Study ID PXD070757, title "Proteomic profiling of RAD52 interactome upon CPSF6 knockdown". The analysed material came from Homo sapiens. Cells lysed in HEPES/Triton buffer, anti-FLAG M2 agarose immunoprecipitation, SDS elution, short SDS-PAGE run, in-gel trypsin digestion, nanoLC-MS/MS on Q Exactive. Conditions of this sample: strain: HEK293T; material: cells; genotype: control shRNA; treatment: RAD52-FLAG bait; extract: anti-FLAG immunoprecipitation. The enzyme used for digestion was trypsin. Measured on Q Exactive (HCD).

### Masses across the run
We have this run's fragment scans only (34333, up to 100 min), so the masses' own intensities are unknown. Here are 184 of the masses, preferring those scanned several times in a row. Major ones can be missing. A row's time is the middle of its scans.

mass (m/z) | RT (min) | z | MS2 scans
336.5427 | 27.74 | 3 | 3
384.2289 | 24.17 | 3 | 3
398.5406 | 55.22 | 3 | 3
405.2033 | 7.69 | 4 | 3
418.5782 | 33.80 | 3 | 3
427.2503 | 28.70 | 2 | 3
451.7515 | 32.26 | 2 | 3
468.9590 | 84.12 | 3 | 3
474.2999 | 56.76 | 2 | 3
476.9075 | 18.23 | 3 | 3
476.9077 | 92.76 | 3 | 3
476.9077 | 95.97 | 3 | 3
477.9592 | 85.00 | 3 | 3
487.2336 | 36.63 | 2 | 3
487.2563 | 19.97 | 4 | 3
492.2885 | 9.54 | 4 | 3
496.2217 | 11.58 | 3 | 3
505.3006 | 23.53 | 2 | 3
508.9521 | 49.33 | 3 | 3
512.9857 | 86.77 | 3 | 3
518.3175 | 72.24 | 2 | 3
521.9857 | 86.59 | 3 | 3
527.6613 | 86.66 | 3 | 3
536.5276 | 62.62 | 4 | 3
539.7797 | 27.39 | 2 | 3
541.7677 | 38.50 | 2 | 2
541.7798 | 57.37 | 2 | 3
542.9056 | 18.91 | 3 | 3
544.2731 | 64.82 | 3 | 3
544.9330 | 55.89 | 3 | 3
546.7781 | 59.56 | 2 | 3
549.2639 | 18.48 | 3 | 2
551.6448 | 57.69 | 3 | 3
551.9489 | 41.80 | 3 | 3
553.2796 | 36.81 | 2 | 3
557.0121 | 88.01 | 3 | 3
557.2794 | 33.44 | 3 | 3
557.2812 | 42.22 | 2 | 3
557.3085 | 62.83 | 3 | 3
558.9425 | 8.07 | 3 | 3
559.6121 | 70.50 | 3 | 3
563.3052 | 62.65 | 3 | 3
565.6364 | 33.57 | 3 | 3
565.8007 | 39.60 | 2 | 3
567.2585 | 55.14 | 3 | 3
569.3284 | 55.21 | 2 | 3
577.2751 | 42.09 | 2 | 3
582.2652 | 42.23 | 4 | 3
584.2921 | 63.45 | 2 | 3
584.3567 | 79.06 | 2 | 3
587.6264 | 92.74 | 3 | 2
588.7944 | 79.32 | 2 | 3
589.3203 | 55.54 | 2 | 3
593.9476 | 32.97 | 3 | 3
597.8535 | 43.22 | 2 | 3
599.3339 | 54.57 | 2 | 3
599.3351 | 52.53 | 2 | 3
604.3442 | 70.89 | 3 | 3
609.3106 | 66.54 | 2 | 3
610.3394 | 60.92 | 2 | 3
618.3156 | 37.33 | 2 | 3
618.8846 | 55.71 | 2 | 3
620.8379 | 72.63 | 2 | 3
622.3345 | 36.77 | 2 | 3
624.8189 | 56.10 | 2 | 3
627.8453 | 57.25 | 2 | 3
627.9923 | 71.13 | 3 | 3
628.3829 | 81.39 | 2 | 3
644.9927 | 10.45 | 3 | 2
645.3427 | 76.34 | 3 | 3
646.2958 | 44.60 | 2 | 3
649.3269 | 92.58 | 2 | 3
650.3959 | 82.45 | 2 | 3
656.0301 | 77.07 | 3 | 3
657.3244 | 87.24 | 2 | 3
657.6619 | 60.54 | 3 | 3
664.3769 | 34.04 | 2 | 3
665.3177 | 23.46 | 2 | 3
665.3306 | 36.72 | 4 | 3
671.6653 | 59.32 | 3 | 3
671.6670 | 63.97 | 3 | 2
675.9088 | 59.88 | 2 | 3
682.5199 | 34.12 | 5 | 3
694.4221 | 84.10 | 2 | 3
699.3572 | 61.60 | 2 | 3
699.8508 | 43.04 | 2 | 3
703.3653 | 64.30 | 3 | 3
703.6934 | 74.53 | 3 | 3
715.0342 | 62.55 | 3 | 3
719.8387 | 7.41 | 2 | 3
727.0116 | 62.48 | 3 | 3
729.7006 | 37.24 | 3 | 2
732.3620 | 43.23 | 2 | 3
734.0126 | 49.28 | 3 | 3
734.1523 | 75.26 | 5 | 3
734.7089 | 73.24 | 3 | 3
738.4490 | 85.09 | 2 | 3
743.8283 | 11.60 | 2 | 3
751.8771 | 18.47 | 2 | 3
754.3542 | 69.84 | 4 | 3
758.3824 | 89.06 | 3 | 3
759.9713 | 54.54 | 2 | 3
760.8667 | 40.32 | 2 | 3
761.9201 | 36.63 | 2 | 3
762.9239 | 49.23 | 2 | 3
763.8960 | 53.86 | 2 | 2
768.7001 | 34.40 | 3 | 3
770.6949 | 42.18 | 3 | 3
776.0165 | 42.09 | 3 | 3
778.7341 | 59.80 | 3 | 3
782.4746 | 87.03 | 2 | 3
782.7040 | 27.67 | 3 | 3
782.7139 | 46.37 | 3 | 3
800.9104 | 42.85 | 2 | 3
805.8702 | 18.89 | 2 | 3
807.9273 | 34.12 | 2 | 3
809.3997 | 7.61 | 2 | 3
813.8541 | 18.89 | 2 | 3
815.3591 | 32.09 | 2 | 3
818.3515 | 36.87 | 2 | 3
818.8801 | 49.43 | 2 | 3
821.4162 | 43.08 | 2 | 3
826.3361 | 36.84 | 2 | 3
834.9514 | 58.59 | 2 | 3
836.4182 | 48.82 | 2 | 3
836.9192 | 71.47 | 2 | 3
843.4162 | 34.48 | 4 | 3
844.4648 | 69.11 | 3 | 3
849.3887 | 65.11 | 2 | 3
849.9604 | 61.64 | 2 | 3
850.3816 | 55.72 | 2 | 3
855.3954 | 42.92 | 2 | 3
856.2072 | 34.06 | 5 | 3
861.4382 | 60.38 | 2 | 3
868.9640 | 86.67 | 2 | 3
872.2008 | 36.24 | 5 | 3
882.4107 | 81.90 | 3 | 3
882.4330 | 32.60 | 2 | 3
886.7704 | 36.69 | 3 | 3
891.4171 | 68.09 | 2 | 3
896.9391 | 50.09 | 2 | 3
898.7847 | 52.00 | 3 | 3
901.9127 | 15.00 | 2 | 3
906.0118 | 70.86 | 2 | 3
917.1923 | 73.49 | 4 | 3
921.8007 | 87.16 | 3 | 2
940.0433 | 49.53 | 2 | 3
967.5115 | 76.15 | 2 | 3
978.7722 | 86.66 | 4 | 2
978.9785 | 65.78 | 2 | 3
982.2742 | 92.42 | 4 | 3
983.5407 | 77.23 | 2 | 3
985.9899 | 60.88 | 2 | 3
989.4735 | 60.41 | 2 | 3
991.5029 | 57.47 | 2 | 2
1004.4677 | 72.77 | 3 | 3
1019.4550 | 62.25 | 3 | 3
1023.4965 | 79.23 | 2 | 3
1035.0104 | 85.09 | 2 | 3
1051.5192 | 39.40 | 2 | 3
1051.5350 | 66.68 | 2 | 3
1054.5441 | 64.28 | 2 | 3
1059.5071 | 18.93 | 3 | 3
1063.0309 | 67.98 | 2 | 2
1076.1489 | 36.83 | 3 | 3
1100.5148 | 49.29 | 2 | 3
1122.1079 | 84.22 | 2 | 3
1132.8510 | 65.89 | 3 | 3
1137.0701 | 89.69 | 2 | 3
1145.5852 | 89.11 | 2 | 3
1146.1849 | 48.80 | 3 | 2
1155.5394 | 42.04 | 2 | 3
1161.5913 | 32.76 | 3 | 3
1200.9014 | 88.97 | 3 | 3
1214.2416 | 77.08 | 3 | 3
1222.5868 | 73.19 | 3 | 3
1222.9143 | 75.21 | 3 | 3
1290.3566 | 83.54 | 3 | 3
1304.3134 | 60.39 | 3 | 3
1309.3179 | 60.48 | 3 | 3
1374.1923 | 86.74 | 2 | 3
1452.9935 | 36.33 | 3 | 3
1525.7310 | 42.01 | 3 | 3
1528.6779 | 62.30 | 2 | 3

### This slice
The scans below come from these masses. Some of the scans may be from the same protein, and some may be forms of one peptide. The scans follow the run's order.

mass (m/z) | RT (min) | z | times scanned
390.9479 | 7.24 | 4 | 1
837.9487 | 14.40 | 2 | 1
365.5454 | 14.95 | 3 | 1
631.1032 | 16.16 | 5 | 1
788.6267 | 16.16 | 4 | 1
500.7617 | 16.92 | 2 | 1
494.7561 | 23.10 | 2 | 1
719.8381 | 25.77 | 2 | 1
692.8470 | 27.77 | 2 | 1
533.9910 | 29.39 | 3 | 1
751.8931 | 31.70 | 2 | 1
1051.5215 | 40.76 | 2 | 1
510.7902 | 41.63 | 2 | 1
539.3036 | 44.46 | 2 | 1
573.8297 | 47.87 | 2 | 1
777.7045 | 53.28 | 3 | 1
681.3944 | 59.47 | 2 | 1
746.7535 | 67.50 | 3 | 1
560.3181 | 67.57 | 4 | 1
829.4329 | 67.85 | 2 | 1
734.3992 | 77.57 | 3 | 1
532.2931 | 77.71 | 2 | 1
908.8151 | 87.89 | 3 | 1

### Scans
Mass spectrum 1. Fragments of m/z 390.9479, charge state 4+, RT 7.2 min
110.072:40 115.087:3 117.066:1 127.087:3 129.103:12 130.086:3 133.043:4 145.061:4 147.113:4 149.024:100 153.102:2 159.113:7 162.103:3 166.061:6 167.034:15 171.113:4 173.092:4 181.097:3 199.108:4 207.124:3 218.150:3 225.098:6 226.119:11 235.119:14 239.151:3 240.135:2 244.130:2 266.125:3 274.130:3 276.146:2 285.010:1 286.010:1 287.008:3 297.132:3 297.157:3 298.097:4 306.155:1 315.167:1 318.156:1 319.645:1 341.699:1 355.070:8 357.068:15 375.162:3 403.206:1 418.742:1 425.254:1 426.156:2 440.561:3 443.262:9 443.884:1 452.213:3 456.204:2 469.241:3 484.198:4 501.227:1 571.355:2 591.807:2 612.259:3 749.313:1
Identified fragments:
  147.113 y1 +K
  218.150 y2 +A
  443.262 y4 +PQ
  571.355 y5 +K
  418.742 y7^2 +HQ
  591.807 y10^2 +SVC[Carbamidomethyl]
  440.561 y11^3 +H
  145.061 b1 +[Carbamyl]-T
  129.103 y1-H2O
  130.086 y1-NH3
  425.254 y4-H2O
  341.699 y6-NH3^2
  117.066 a1
  297.157 internal PQA
  426.156 internal C[Carbamidomethyl]HQ
  484.198 internal HSVC[Carbamidomethyl]
  110.072 immonium H
  133.043 immonium C(cam)
What it could be:
1) [Carbamyl]-TPHSVC[Carbamidomethyl]HQKPQAK | 65%
2) anything else | 35%
Source protein: DNA repair protein RAD52 homolog (RAD52, P43351), if the peptide is right

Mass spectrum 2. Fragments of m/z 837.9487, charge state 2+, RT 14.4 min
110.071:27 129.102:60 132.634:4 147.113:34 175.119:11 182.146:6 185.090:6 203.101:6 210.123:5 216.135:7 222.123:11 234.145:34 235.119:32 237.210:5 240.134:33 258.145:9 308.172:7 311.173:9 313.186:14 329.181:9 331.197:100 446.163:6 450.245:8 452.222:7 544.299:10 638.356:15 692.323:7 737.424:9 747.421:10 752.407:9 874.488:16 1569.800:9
Identified fragments:
  147.113 y1 +K
  234.145 y2 +S
  331.197 y3 +P
  638.356 y6 +GIH
  737.424 y7 +V
  874.488 y8 +H
  258.145 b2 +EK
  329.181 b3 +A
  129.102 y1-H2O
  216.135 y2-H2O
  313.186 y3-H2O
  450.245 y4-H2O
  240.134 b2-H2O
  311.173 b3-H2O
  185.090 internal PS
  203.101 internal TT
  235.119 internal HP
  308.172 internal GIH
  110.071 immonium H
What it could be:
1) EKANGTTVHVGIHPSK | 99%
Source protein: Large ribosomal subunit protein uL24 (RPL26, P61254) (or a close relative)

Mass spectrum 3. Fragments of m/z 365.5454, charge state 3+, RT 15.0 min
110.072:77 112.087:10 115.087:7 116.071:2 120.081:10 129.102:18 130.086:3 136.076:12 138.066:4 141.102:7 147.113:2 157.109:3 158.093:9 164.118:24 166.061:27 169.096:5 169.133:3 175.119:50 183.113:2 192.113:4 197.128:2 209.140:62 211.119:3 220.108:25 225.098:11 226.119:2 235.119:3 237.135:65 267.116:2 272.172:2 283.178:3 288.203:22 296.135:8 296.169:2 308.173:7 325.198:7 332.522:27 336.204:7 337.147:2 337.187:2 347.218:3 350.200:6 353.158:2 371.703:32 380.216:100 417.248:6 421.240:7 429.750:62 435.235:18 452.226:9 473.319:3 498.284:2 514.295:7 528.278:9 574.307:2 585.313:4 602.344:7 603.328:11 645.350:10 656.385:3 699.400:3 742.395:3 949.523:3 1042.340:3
Identified fragments:
  175.119 y1 +R
  435.235 y3 +PY
  296.169 y4^2 +R
  380.216 y6^2 +PA
  429.750 y7^2 +V
  498.284 y8^2 +H
  332.522 y8^3
  237.135 b2 +VH
  336.204 b3 +V
  157.109 y1-H2O
  158.093 y1-NH3
  574.307 y4-NH3
  645.350 y5-NH3
  742.395 y6-NH3
  371.703 y6-NH3^2
  421.240 y7-NH3^2
  209.140 a2
  141.102 internal PA-CO
  169.096 internal PA
  169.133 internal VP-CO
  197.128 internal VP
  325.198 internal PAR
  585.313 internal PARPY
  110.072 immonium H
  112.087 immonium R-NH3
  136.076 immonium Y
What it could be:
1) VHVPARPYR | 99%
Source protein: Proliferation marker protein Ki-67 (MKI67, P46013)

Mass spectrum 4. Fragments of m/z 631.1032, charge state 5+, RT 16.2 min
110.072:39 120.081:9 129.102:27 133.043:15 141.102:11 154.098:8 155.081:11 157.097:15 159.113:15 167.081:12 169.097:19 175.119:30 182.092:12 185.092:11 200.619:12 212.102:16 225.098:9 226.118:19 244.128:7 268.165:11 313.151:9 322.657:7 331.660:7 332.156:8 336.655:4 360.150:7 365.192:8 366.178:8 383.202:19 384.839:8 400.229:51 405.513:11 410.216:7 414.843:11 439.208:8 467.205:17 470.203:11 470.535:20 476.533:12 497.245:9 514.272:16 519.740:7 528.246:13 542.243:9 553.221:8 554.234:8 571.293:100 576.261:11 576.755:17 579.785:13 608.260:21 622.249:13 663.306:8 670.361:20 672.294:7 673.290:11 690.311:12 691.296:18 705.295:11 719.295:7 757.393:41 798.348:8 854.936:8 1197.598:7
Identified fragments:
  175.119 y1 +R
  400.229 y3 +PQ
  200.619 y3^2
  514.272 y4 +N
  571.293 y5 +G
  670.361 y6 +V
  757.393 y7 +S
  1197.598 y11
  383.202 y3-NH3
  497.245 y4-NH3
  182.092 b2-H2O
  467.205 b4-NH3
  554.234 b5-NH3
  690.311 b6-H2O
  691.296 b6-NH3
  542.243 b10-NH3^2
  798.348 b15-NH3^2
  129.102 internal VG-CO
  141.102 internal PA-CO
  155.081 internal PG
  157.097 internal VG
  167.081 internal PS-H2O
  169.097 internal PA
  185.092 internal PS
  212.102 internal PN
  225.098 internal HS
  226.118 internal PQ
  244.128 internal KD
  268.165 internal PAV
  313.151 internal PNT
  553.221 internal PGTHC[Carbamidomethyl]
  110.072 immonium H
  120.081 immonium F
  133.043 immonium C(cam)
What it could be:
1) QAFHSHPGTHC[Carbamidomethyl]PSPAVKDPNTQSVGNPQR | 90%
Source protein: GTPase Era, mitochondrial (ERAL1, O75616)

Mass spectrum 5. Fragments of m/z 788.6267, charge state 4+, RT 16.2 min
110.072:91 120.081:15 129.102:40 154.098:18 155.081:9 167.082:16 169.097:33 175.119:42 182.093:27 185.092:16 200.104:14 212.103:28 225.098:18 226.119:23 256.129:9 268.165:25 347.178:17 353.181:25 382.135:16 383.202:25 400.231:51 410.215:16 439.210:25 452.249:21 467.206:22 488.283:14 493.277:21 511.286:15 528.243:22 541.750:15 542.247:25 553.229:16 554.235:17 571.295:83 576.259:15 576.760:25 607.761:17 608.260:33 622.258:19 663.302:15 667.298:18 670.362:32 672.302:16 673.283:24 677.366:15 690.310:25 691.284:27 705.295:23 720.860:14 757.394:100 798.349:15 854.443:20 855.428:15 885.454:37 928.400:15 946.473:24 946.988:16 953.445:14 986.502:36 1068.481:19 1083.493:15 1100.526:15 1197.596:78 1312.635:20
The same neutral mass as scan 4, at another charge and at about the same time. Recurring here: scan 4's y1, y3, y5, y6, y7 and y11.
Identified fragments:
  175.119 y1 +R
  400.231 y3 +PQ
  571.295 y5 +GN
  670.362 y6 +V
  757.394 y7 +S
  885.454 y8 +Q
  986.502 y9 +T
  1197.596 y11 +PN
  1312.635 y12 +D
  720.860 y13^2 +K
  854.443 y16^2 +PAV
  946.473 y18^2 +PS
  200.104 b2 +QA
  347.178 b3 +F
  1083.493 b20^2
  383.202 y3-NH3
  182.093 b2-H2O
  467.206 b4-NH3
  554.235 b5-NH3
  690.310 b6-H2O
  691.284 b6-NH3
  541.750 b10-H2O^2
  542.247 b10-NH3^2
  622.258 b11-NH3^2
  798.349 b15-NH3^2
  155.081 internal PG
  167.082 internal PS-H2O
  169.097 internal PA
  185.092 internal PS
  212.103 internal PN
  225.098 internal HS
  226.119 internal PQ
  256.129 internal PGT
  268.165 internal PAV
  353.181 internal PSPA
  452.249 internal PSPAV
  511.286 internal PAVKD
  528.243 internal PNTQS
  110.072 immonium H
  120.081 immonium F
What it could be:
1) QAFHSHPGTHC[Carbamidomethyl]PSPAVKDPNTQSVGNPQR | 99%
Source protein: GTPase Era, mitochondrial (ERAL1, O75616)

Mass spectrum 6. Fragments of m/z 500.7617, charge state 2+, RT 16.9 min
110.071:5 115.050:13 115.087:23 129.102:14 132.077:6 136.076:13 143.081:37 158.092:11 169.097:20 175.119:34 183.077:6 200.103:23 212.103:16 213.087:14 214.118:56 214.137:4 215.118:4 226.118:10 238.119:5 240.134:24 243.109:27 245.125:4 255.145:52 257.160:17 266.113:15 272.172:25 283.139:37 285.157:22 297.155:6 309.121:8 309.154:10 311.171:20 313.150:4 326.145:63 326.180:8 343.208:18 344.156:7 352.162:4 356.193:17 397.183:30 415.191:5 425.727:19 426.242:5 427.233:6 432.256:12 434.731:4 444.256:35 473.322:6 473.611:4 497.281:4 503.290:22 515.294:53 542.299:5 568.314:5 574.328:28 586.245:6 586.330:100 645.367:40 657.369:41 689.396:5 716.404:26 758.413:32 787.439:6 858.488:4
Identified fragments:
  175.119 y1 +R
  272.172 y2 +P
  143.081 b2 +AA
  214.118 b3 +A
  285.157 b4 +A
  356.193 b5 +A
  427.233 b6 +A
  158.092 y1-NH3
  255.145 y2-NH3
  115.087 a2
  257.160 a4
  200.103 internal AAG
What it could be:
1) AAAAAAGSGTPR | 99%
Source protein: DNA polymerase epsilon subunit 4 (POLE4, Q9NR33)

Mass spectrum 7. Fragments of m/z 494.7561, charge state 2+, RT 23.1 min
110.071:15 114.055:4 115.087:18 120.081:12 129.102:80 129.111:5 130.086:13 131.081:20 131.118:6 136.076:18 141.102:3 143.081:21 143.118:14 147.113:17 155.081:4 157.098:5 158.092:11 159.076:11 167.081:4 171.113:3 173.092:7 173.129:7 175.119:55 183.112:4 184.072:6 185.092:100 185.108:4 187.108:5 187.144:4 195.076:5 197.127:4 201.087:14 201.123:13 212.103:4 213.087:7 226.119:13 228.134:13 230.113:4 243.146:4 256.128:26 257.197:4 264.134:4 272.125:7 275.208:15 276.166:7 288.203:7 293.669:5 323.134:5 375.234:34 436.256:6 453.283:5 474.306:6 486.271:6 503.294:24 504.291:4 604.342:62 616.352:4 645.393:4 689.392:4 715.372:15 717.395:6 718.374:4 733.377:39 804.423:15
Identified fragments:
  175.119 y1 +R
  288.203 y2 +L
  375.234 y3 +S
  503.294 y4 +Q
  604.342 y5 +T
  733.377 y6 +E
  804.423 y7 +A
  114.055 b1 +[Acetyl]-A
  185.092 b2 +A
  256.128 b3 +A
  158.092 y1-NH3
  486.271 y4-NH3
  243.146 y4-H2O^2
  293.669 y5-H2O^2
  715.372 y6-H2O
  167.081 b2-H2O
  157.098 a2
  228.134 a3
  115.087 internal AA-CO
  143.081 internal AA
  173.092 internal AE-CO
  173.129 internal SL-CO
  183.112 internal SL-H2O
  201.087 internal AE
  201.123 internal SL
  212.103 internal TQ-H2O
  230.113 internal TQ
  272.125 internal AAE
What it could be:
1) [Acetyl]-AAAETQSLR | 99%
Source protein: Serine/threonine-protein kinase PRP4 homolog (PRP4K, Q13523)

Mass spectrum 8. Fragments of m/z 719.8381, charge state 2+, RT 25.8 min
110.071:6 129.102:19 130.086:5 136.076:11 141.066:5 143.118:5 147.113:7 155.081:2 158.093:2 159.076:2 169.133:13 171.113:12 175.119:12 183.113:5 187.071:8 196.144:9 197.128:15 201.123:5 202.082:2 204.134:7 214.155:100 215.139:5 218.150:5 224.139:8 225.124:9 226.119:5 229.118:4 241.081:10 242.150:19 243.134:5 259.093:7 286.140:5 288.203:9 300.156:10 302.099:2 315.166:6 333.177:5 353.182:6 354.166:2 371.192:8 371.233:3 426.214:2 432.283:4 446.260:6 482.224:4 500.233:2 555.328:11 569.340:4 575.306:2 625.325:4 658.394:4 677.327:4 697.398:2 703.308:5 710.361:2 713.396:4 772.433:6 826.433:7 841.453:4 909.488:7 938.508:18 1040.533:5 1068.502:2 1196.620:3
Identified fragments:
  147.113 y1 +K
  204.134 y2 +G
  333.177 y3 +E
  446.260 y4 +L
  575.306 y5 +E
  242.150 b2 +[Carbamidomethyl]-AL
  371.192 b3 +E
  500.233 b4 +E
  129.102 y1-H2O
  130.086 y1-NH3
  315.166 y3-H2O
  224.139 b2-H2O
  353.182 b3-H2O
  482.224 b4-H2O
  214.155 a2
  300.156 internal LEG
  136.076 immonium Y
What it could be:
1) [Carbamidomethyl]-ALEESNYELEGK | 60%
2) anything else | 40%
Source protein: Keratin, type I cytoskeletal 10 (KRT10, P13645) (or a close relative), a common contaminant, if the peptide is right

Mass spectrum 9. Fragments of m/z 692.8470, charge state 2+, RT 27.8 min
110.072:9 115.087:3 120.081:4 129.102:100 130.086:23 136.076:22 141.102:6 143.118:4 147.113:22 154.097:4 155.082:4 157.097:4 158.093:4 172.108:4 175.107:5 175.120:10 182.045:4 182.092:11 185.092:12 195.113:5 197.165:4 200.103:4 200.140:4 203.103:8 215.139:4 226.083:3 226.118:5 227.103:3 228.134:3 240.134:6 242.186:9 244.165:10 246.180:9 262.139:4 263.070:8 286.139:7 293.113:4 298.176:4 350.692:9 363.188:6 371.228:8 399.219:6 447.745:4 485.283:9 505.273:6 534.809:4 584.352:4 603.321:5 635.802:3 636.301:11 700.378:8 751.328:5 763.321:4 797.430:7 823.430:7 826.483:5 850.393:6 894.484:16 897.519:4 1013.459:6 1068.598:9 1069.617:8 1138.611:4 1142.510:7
Identified fragments:
  147.113 y1 +K
  262.139 y2 +D
  363.188 y3 +T
  636.301 y5 +C[Carbamidomethyl]L
  751.328 y6 +D
  850.393 y7 +V
  1013.459 y8 +Y
  1142.510 y9 +E
  635.802 y10^2 +K
  242.186 b2 +LK
  371.228 b3 +E
  129.102 y1-H2O
  130.086 y1-NH3
  136.076 immonium Y
What it could be:
1) LKEYVDC[Carbamidomethyl]LTDK isolated at M+1 | 99%
Source protein: Interferon-related developmental regulator 2 (IFRD2, Q12894)

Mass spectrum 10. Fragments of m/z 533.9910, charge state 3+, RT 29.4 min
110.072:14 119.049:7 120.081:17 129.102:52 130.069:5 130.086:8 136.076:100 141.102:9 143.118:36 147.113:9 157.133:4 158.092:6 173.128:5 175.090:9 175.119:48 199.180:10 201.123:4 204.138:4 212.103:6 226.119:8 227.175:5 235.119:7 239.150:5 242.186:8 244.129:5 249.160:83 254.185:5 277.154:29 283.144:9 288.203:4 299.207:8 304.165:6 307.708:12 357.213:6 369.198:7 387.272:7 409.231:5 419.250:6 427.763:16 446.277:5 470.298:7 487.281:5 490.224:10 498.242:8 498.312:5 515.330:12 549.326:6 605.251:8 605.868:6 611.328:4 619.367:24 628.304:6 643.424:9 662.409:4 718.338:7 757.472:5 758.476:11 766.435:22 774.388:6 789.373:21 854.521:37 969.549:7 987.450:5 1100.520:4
Identified fragments:
  175.119 y1 +R
  288.203 y2 +I
  387.272 y3 +V
  515.330 y4 +Q
  643.424 y5 +K
  757.472 y6 +N
  854.521 y7 +P
  427.763 y7^2
  969.549 y8 +D
  549.326 y9^2 +K
  605.868 y10^2 +L
  662.409 y11^2 +I
  277.154 b2 +YL
  158.092 y1-NH3
  419.250 y7-NH3^2
  249.160 a2
  199.180 internal LI-CO
  212.103 internal PN
  227.175 internal LI
  242.186 internal LK
  244.129 internal KD
  357.213 internal LKD
  470.298 internal ILKD
  136.076 immonium Y
What it could be:
1) YLILKDPNKQVIR | 99%
Source protein: Eukaryotic translation initiation factor 3 subunit D (EIF3D, O15371)

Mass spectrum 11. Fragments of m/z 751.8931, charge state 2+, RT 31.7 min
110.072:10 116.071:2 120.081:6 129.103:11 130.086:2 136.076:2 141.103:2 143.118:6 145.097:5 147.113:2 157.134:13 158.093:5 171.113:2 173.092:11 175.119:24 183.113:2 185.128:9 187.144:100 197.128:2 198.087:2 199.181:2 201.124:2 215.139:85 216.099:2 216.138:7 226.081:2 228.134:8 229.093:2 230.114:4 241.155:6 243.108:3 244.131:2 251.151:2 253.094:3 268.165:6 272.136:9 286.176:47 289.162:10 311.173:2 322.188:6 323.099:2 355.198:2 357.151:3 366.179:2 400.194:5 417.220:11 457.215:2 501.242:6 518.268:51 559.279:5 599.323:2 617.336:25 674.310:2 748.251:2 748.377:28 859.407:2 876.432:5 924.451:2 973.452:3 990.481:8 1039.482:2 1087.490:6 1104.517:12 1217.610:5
Identified fragments:
  175.119 y1 +R
  289.162 y2 +N
  417.220 y3 +Q
  518.268 y4 +T
  617.336 y5 +V
  748.377 y6 +M
  876.432 y7 +Q
  990.481 y8 +N
  1104.517 y9 +N
  1217.610 y10 +L
  215.139 b2 +TL
  286.176 b3 +A
  158.093 y1-NH3
  272.136 y2-NH3
  400.194 y3-NH3
  501.242 y4-NH3
  599.323 y5-H2O
  366.179 y6-NH3^2
  859.407 y7-NH3
  973.452 y8-NH3
  1087.490 y9-NH3
  197.128 b2-H2O
  268.165 b3-H2O
  187.144 a2
  157.134 internal LA-CO
  183.113 internal VT-H2O
  185.128 internal LA
  201.124 internal VT
  228.134 internal LN
  229.093 internal NN
  230.114 internal TQ
  243.108 internal NQ
  357.151 internal NNQ
What it could be:
1) TLALNNQMVTQNR | 99%
Source protein: DNA repair protein RAD52 homolog (RAD52, P43351)

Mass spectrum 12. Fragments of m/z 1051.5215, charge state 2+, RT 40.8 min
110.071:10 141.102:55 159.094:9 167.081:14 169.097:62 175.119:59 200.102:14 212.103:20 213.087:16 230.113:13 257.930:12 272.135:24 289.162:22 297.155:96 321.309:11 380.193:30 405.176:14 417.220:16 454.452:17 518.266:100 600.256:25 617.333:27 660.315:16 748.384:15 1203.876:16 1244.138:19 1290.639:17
Against scan 11, this peptide measures about 599.26 Da heavier. Shared peaks include that scan's y1, y2, y3, y4, y5 and y6.
Identified fragments:
  175.119 y1 +R
  289.162 y2 +N
  417.220 y3 +Q
  518.266 y4 +T
  617.333 y5 +V
  748.384 y6 +M
  169.097 b2 +PA
  297.155 b3 +Q
  600.256 b6 +TSD
  272.135 y2-NH3
  380.193 b4-H2O
  141.102 a2
  200.102 internal AQ
  212.103 internal QT-H2O
  230.113 internal QT
What it could be:
1) PAQTSDTLALNNQMVTQNR | 99%
Source protein: DNA repair protein RAD52 homolog (RAD52, P43351)

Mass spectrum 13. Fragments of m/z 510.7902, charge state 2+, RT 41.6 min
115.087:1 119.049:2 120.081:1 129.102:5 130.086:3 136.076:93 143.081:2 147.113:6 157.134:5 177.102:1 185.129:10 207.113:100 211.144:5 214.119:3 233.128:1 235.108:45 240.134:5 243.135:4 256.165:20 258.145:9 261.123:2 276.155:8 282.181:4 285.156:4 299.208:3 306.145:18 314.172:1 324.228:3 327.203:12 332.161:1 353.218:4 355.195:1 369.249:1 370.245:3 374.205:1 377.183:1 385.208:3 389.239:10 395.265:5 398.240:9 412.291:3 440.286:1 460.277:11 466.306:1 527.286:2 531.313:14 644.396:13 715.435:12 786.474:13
Identified fragments:
  147.113 y1 +K
  276.155 y2 +E
  389.239 y3 +L
  460.277 y4 +A
  531.313 y5 +A
  644.396 y6 +L
  715.435 y7 +A
  786.474 y8 +A
  235.108 b2 +AY
  306.145 b3 +A
  377.183 b4 +A
  129.102 y1-H2O
  130.086 y1-NH3
  258.145 y2-H2O
  207.113 a2
  115.087 internal AA-CO
  143.081 internal AA
  157.134 internal AL-CO
  185.129 internal AL
  243.135 internal LE
  256.165 internal AAL
  314.172 internal ALE
  327.203 internal AALA
  369.249 internal LAAL
  385.208 internal AALE
  136.076 immonium Y
What it could be:
1) AYAALAALEK | 99%
Source protein: Interleukin enhancer-binding factor 3 (ILF3, Q12906)

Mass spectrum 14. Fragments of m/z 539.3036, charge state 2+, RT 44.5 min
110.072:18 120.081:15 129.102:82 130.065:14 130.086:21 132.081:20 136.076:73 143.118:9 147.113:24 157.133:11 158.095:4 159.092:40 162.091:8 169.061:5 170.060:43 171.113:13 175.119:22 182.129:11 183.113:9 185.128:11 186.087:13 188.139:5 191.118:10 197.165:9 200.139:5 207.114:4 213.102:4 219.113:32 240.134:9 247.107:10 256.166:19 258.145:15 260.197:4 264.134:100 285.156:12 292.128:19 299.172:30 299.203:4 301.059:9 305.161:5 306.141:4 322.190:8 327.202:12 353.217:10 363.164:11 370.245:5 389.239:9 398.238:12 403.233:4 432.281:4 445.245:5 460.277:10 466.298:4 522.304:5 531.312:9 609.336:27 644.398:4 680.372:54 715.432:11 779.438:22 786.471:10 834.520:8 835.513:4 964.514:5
Identified fragments:
  175.119 y1 +R
  322.190 y2 +F
  522.304 y4 +SL
  609.336 y5 +S
  680.372 y6 +A
  779.438 y7 +V
  964.514 y9 +GQ
  171.113 b2 +LG
  299.172 b3 +Q
  398.238 b4 +V
  158.095 y1-NH3
  305.161 y2-NH3
  445.245 y8-H2O^2
  143.118 a2
  370.245 a4
  240.134 internal VAS-H2O
  258.145 internal VAS
  285.156 internal GQV
  120.081 immonium F
What it could be:
1) LGQVASSLFR | 99%
Source protein: RNA-binding protein 34 (RBM34, P42696)

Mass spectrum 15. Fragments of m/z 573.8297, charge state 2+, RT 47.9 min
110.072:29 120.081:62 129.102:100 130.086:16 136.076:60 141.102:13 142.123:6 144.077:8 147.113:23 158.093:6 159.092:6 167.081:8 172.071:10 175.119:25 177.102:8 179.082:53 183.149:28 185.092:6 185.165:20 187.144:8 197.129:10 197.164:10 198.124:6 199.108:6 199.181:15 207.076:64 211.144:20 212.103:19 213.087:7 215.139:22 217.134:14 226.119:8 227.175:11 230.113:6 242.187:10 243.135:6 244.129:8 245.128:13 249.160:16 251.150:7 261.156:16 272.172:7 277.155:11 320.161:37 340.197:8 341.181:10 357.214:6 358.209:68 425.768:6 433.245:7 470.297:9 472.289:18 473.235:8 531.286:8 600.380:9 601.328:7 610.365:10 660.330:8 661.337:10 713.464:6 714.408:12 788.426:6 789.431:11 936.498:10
Identified fragments:
  147.113 y1 +K
  261.156 y2 +N
  358.209 y3 +P
  473.235 y4 +D
  601.328 y5 +K
  714.408 y6 +L
  207.076 b1 +[Carbamyl]-Y
  320.161 b2 +L
  433.245 b3 +I
  129.102 y1-H2O
  130.086 y1-NH3
  244.129 y2-NH3
  340.197 y3-H2O
  341.181 y3-NH3
  179.082 a1
  357.214 internal LKD
  470.297 internal ILKD
  136.076 immonium Y
What it could be:
1) [Carbamyl]-YLILKDPNK | 90%
Source protein: Eukaryotic translation initiation factor 3 subunit D (EIF3D, O15371)

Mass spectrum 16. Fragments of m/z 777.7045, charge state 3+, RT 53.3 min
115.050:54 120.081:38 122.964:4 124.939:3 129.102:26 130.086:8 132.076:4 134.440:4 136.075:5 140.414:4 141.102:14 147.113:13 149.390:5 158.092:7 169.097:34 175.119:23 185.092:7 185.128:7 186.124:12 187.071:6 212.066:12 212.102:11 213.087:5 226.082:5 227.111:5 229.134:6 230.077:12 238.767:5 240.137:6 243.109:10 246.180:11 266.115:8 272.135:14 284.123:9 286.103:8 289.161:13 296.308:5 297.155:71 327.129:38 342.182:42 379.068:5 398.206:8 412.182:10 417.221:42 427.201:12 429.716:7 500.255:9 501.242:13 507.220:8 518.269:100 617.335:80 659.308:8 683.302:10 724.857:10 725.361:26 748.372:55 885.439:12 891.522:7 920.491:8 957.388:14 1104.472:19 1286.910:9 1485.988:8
Identified fragments:
  175.119 y1 +R
  289.161 y2 +N
  417.221 y3 +Q
  518.269 y4 +T
  617.335 y5 +V
  748.372 y6 +M
  115.050 b1 +[Carbamyl]-A
  230.077 b2 +D
  327.129 b3 +P
  158.092 y1-NH3
  272.135 y2-NH3
  500.255 y4-H2O
  501.242 y4-NH3
  429.716 y7-H2O^2
  212.066 b2-H2O
  141.102 internal PA-CO
  169.097 internal PA
  185.092 internal DP-CO
  185.128 internal LA
  213.087 internal DP
  243.109 internal NQ
  284.123 internal DPA
  297.155 internal PAQ
  398.206 internal PAQT
  412.182 internal DPAQ
What it could be:
1) [Carbamyl]-ADPAQTSDTLALNNQMVTQNR | 40%
2) anything else | 60%
Source protein: DNA repair protein RAD52 homolog (RAD52, P43351), if the peptide is right

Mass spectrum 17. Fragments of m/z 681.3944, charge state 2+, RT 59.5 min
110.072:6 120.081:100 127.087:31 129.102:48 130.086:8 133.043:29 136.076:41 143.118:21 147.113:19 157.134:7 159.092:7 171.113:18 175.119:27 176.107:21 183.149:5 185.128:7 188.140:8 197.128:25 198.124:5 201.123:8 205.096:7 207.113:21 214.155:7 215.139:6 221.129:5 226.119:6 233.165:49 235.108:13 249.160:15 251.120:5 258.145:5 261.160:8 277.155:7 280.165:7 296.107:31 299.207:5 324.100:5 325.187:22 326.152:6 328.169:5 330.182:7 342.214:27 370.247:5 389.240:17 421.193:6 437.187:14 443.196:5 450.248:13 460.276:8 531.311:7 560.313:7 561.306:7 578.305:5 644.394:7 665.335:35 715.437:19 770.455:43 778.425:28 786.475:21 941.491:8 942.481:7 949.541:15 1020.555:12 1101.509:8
Against scan 13, the neutral mass is about 341.21 Da heavier. Shared peaks include scan 13's y1, y3, y4, y5, y6, y7 and y8.
Identified fragments:
  147.113 y1 +K
  389.240 y3 +LE
  460.276 y4 +A
  531.311 y5 +A
  644.394 y6 +L
  715.437 y7 +A
  786.475 y8 +A
  949.541 y9 +Y
  171.113 b2 +VA
  342.214 b3 +K[Carbamyl]
  129.102 y1-H2O
  130.086 y1-NH3
  258.145 y2-H2O
  325.187 b3-NH3
  143.118 a2
  136.076 immonium Y
What it could be:
1) VAK[Carbamyl]AYAALAALEK | 85%
2) anything else | 15%
Source protein: Interleukin enhancer-binding factor 3 (ILF3, Q12906)

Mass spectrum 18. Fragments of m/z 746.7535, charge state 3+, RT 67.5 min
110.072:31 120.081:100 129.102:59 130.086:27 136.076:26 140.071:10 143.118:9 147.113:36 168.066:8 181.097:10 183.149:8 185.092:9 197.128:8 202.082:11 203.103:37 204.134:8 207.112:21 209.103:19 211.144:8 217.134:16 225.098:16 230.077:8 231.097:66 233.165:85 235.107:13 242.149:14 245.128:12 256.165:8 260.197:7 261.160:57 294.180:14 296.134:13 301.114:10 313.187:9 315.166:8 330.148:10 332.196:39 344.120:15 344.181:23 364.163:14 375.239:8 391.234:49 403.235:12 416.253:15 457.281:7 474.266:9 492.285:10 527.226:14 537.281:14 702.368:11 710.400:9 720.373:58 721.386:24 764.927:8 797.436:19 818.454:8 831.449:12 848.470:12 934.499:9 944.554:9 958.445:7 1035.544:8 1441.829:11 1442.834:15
Identified fragments:
  147.113 y1 +K
  294.180 y2 +F
  391.234 y3 +P
  492.285 y4 +T
  720.373 y6 +PM
  848.470 y7 +K
  1441.829 y13
  764.927 y14^2 +S
  261.160 b2 +FL
  332.196 b3 +A
  403.235 b4 +A
  710.400 b7 +VAH
  797.436 b8 +S
  129.102 y1-H2O
  130.086 y1-NH3
  474.266 y4-H2O
  702.368 y6-H2O
  831.449 y7-NH3
  233.165 a2
  375.239 a4
  183.149 internal PL-CO
  185.092 internal SP
  209.103 internal AH
  211.144 internal PL
  217.134 internal PF-CO
  225.098 internal HS
  242.149 internal QL
  245.128 internal PF
  256.165 internal LAA
  296.134 internal AHS
  313.187 internal AQL
  330.148 internal PMT
  110.072 immonium H
  120.081 immonium F
  1442.834 y13 13C
What it could be:
1) FLAAVAHSPLAAQLKPMTPFK | 99%
Source protein: Helicase MOV-10 (MOV10, Q9HCE1)

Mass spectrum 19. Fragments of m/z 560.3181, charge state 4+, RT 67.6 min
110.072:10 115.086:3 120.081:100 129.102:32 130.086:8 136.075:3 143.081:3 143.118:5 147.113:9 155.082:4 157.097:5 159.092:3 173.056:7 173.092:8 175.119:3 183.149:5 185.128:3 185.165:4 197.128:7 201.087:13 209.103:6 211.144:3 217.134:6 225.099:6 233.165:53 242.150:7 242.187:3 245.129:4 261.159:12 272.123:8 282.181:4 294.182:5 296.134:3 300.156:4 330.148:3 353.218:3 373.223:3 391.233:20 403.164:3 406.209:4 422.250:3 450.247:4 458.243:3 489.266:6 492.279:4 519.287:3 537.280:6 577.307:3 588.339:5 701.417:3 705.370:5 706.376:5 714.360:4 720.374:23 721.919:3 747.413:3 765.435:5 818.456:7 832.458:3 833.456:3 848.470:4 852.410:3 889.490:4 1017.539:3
Same neutral mass as scan 18, at another charge and at about the same time. Recurring here: scan 18's b2, y1, y2, y3, y4, y6 and y7.
Identified fragments:
  147.113 y1 +K
  294.182 y2 +F
  391.233 y3 +P
  492.279 y4 +T
  720.374 y6 +PM
  848.470 y7 +K
  833.456 y15^2
  261.159 b2 +FL
  129.102 y1-H2O
  130.086 y1-NH3
  373.223 y3-H2O
  233.165 a2
  115.086 internal AA-CO
  143.081 internal AA
  183.149 internal PL-CO
  185.128 internal LA
  209.103 internal AH
  211.144 internal PL
  217.134 internal PF-CO
  225.099 internal HS
  242.150 internal QL
  242.187 internal LK
  245.129 internal PF
  282.181 internal PLA
  296.134 internal AHS
  330.148 internal PMT
  353.218 internal PLAA
  458.243 internal KPMT
  110.072 immonium H
  120.081 immonium F
What it could be:
1) FLAAVAHSPLAAQLKPMTPFK | 90%
Source protein: Helicase MOV-10 (MOV10, Q9HCE1)
Apparently also in the isolation window: AEVLWLMGAK [z=2] - b2 201.087, b3 300.156, y4 406.209, y6 705.370, y7 818.456

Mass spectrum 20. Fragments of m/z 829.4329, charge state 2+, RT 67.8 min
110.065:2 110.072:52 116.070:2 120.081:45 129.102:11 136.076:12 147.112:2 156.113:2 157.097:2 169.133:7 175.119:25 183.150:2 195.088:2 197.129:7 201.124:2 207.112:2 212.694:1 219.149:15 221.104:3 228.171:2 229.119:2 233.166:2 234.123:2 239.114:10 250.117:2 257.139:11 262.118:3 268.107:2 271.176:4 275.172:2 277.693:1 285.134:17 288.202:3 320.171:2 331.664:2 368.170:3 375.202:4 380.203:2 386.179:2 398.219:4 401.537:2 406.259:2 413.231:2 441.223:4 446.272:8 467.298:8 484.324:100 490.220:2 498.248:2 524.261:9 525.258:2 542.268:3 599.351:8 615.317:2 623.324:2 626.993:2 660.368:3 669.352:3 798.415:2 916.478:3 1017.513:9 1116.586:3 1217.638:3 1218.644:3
Identified fragments:
  175.119 y1 +R
  288.202 y2 +I
  484.324 y4 +PV
  599.351 y5 +D
  916.478 y8 +TTD
  1017.513 y9 +T
  1116.586 y10 +V
  1217.638 y11 +T
  157.097 b1 +[Carbamyl]-I
  441.223 b3 +FH
  542.268 b4 +T
  271.176 y2-NH3
  467.298 y4-NH3
  524.261 b4-H2O
  623.324 b5-H2O
  129.102 a1
  413.231 a3
  169.133 internal PV-CO
  197.129 internal PV
  201.124 internal TV
  221.104 internal HT-H2O
  239.114 internal HT
  257.139 internal FH-CO
  285.134 internal FH
  368.170 internal FHT-H2O
  386.179 internal FHT
  110.072 immonium H
  120.081 immonium F
  1218.644 y11 13C
What it could be:
1) [Carbamyl]-IFHTVTTTDDPVIR | 90%
Source protein: Eukaryotic translation initiation factor 3 subunit D (EIF3D, O15371)

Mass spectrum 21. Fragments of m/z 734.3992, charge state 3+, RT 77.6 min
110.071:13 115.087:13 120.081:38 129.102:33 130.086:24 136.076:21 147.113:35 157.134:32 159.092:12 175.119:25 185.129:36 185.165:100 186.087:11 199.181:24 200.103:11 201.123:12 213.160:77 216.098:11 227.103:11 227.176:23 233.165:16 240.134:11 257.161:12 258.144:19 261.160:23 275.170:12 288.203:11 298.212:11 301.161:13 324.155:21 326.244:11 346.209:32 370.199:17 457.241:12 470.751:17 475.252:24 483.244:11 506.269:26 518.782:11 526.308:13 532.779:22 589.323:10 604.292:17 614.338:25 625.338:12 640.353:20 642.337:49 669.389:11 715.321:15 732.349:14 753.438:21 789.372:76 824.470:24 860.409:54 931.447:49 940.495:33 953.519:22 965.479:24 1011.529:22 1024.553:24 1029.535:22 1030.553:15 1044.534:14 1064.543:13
Identified fragments:
  175.119 y1 +R
  288.203 y2 +L
  526.308 y4 +TH
  640.353 y5 +N
  753.438 y6 +L
  824.470 y7 +A
  953.519 y8 +E
  1024.553 y9 +A
  301.161 b3 +SGR
  642.337 b6 +PPF
  370.199 b7^2 +P
  965.479 b9 +PE
  483.244 b9^2
  1064.543 b10 +V
  532.779 b10^2
  589.323 b11^2 +L
  614.338 a6
  324.155 internal PPE
  110.071 immonium H
  120.081 immonium F
What it could be:
1) SGRPPFPPEVLAEALNTHLR | 99%
Source protein: tRNA pseudouridine synthase-like 1 (PUSL1, Q8N0Z8)

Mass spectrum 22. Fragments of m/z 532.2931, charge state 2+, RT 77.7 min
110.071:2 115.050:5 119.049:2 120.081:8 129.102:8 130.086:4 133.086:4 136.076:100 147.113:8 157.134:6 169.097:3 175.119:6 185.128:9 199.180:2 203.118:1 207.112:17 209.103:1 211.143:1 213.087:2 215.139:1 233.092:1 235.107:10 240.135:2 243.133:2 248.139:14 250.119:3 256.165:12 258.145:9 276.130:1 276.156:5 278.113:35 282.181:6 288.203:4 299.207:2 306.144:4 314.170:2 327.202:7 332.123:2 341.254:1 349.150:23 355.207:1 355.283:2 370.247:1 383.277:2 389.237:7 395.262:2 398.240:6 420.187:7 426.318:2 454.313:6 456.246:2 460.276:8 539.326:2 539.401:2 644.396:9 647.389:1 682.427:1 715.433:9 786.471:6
Relative to scan 13, the neutral mass is about 43.01 Da heavier. Shared peaks include scan 13's y1, y2, y3, y4, y6, y7 and y8. Shifted by that mass: scan 13's b2 to 278.113, b3 to 349.150, b4 to 420.187.
Identified fragments:
  147.113 y1 +K
  276.156 y2 +E
  389.237 y3 +L
  460.276 y4 +A
  644.396 y6 +LA
  715.433 y7 +A
  786.471 y8 +A
  115.050 b1 +[Carbamyl]-A
  278.113 b2 +Y
  349.150 b3 +A
  420.187 b4 +A
  129.102 y1-H2O
  130.086 y1-NH3
  258.145 y2-H2O
  250.119 a2
  157.134 internal AL-CO
  185.128 internal AL
  207.112 internal YA-CO
  215.139 internal LE-CO
  235.107 internal YA
  243.133 internal LE
  256.165 internal AAL
  306.144 internal YAA
  314.170 internal ALE
  327.202 internal AALA
  136.076 immonium Y
What it could be:
1) [Carbamyl]-AYAALAALEK | 85%
2) anything else | 15%
Source protein: Interleukin enhancer-binding factor 3 (ILF3, Q12906)

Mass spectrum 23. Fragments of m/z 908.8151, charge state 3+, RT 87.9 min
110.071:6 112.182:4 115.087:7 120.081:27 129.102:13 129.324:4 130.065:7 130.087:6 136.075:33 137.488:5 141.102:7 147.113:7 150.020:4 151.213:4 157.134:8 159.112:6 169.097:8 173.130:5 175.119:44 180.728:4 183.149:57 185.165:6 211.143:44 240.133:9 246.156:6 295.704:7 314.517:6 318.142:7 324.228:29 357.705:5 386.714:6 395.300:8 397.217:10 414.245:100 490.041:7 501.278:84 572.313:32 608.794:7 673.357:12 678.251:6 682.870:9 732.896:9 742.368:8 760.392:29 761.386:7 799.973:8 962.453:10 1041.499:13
Identified fragments:
  175.119 y1 +R
  246.156 y2 +A
  414.245 y4 +PA
  501.278 y5 +S
  572.313 y6 +A
  673.357 y7 +T
  760.392 y8 +S
  962.453 y10 +SD
  1041.499 b9
  682.870 b12^2 +PLL
  397.217 y4-NH3
  141.102 internal PA-CO
  169.097 internal PA
  183.149 internal PL-CO
  211.143 internal PL
  240.133 internal PAA
  324.228 internal PLL
  110.071 immonium H
  120.081 immonium F
What it could be:
1) GEELFHSLQPLLVSVLSDSTASPAAR | 90%
Source protein: Interferon-related developmental regulator 2 (IFRD2, Q12894)

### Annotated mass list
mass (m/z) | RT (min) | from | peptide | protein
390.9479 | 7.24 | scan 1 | [Carbamyl]-TPHSVC[Carbamidomethyl]HQKPQAK (uncertain) | RAD52, if the peptide is right
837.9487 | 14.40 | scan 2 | EKANGTTVHVGIHPSK | RPL26 (or a close relative)
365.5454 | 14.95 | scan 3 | VHVPARPYR | MKI67
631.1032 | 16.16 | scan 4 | QAFHSHPGTHC[Carbamidomethyl]PSPAVKDPNTQSVGNPQR | ERAL1
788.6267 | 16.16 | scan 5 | QAFHSHPGTHC[Carbamidomethyl]PSPAVKDPNTQSVGNPQR | ERAL1
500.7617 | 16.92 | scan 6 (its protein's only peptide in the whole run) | AAAAAAGSGTPR | POLE4 (rests on one peptide)
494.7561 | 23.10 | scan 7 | [Acetyl]-AAAETQSLR | PRP4K
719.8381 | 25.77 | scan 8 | [Carbamidomethyl]-ALEESNYELEGK (uncertain) | KRT10 (or a close relative), a contaminant, if the peptide is right
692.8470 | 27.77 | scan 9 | LKEYVDC[Carbamidomethyl]LTDK isolated at M+1 | IFRD2
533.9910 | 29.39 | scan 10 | YLILKDPNKQVIR | EIF3D
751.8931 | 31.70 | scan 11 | TLALNNQMVTQNR | RAD52
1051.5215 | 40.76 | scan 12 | PAQTSDTLALNNQMVTQNR | RAD52
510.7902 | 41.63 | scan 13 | AYAALAALEK | ILF3
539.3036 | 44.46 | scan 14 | LGQVASSLFR | RBM34
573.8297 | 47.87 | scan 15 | [Carbamyl]-YLILKDPNK | EIF3D
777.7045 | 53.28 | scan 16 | [Carbamyl]-ADPAQTSDTLALNNQMVTQNR (only a guess) | RAD52, if the peptide is right
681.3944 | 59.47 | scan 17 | VAK[Carbamyl]AYAALAALEK | ILF3
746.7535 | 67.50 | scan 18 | FLAAVAHSPLAAQLKPMTPFK | MOV10
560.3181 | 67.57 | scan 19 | FLAAVAHSPLAAQLKPMTPFK | MOV10
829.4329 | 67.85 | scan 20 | [Carbamyl]-IFHTVTTTDDPVIR | EIF3D
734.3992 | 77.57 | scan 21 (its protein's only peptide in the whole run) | SGRPPFPPEVLAEALNTHLR | PUSL1 (rests on one peptide)
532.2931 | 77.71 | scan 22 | [Carbamyl]-AYAALAALEK | ILF3
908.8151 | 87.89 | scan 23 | GEELFHSLQPLLVSVLSDSTASPAAR | IFRD2

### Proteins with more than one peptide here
- Scans 9 and 23: 2 peptides of Interferon-related developmental regulator 2 (IFRD2, Q12894). These scans cover residues 77-87 and 155-180 of its 442 residues.
- Scans 10, 15 and 20: 3 peptides of Eukaryotic translation initiation factor 3 subunit D (EIF3D, O15371). These scans cover residues 223-236 and 506-518 of its 548 residues.
- Scans 11 and 12: 2 peptides of DNA repair protein RAD52 homolog (RAD52, P43351). These scans cover residues 351-369 of its 418 residues. Scans 1 and 16 may belong here too.
- Scans 13, 17 and 22: 2 peptides of Interleukin enhancer-binding factor 3 (ILF3, Q12906). These scans cover residues 575-587 of its 894 residues.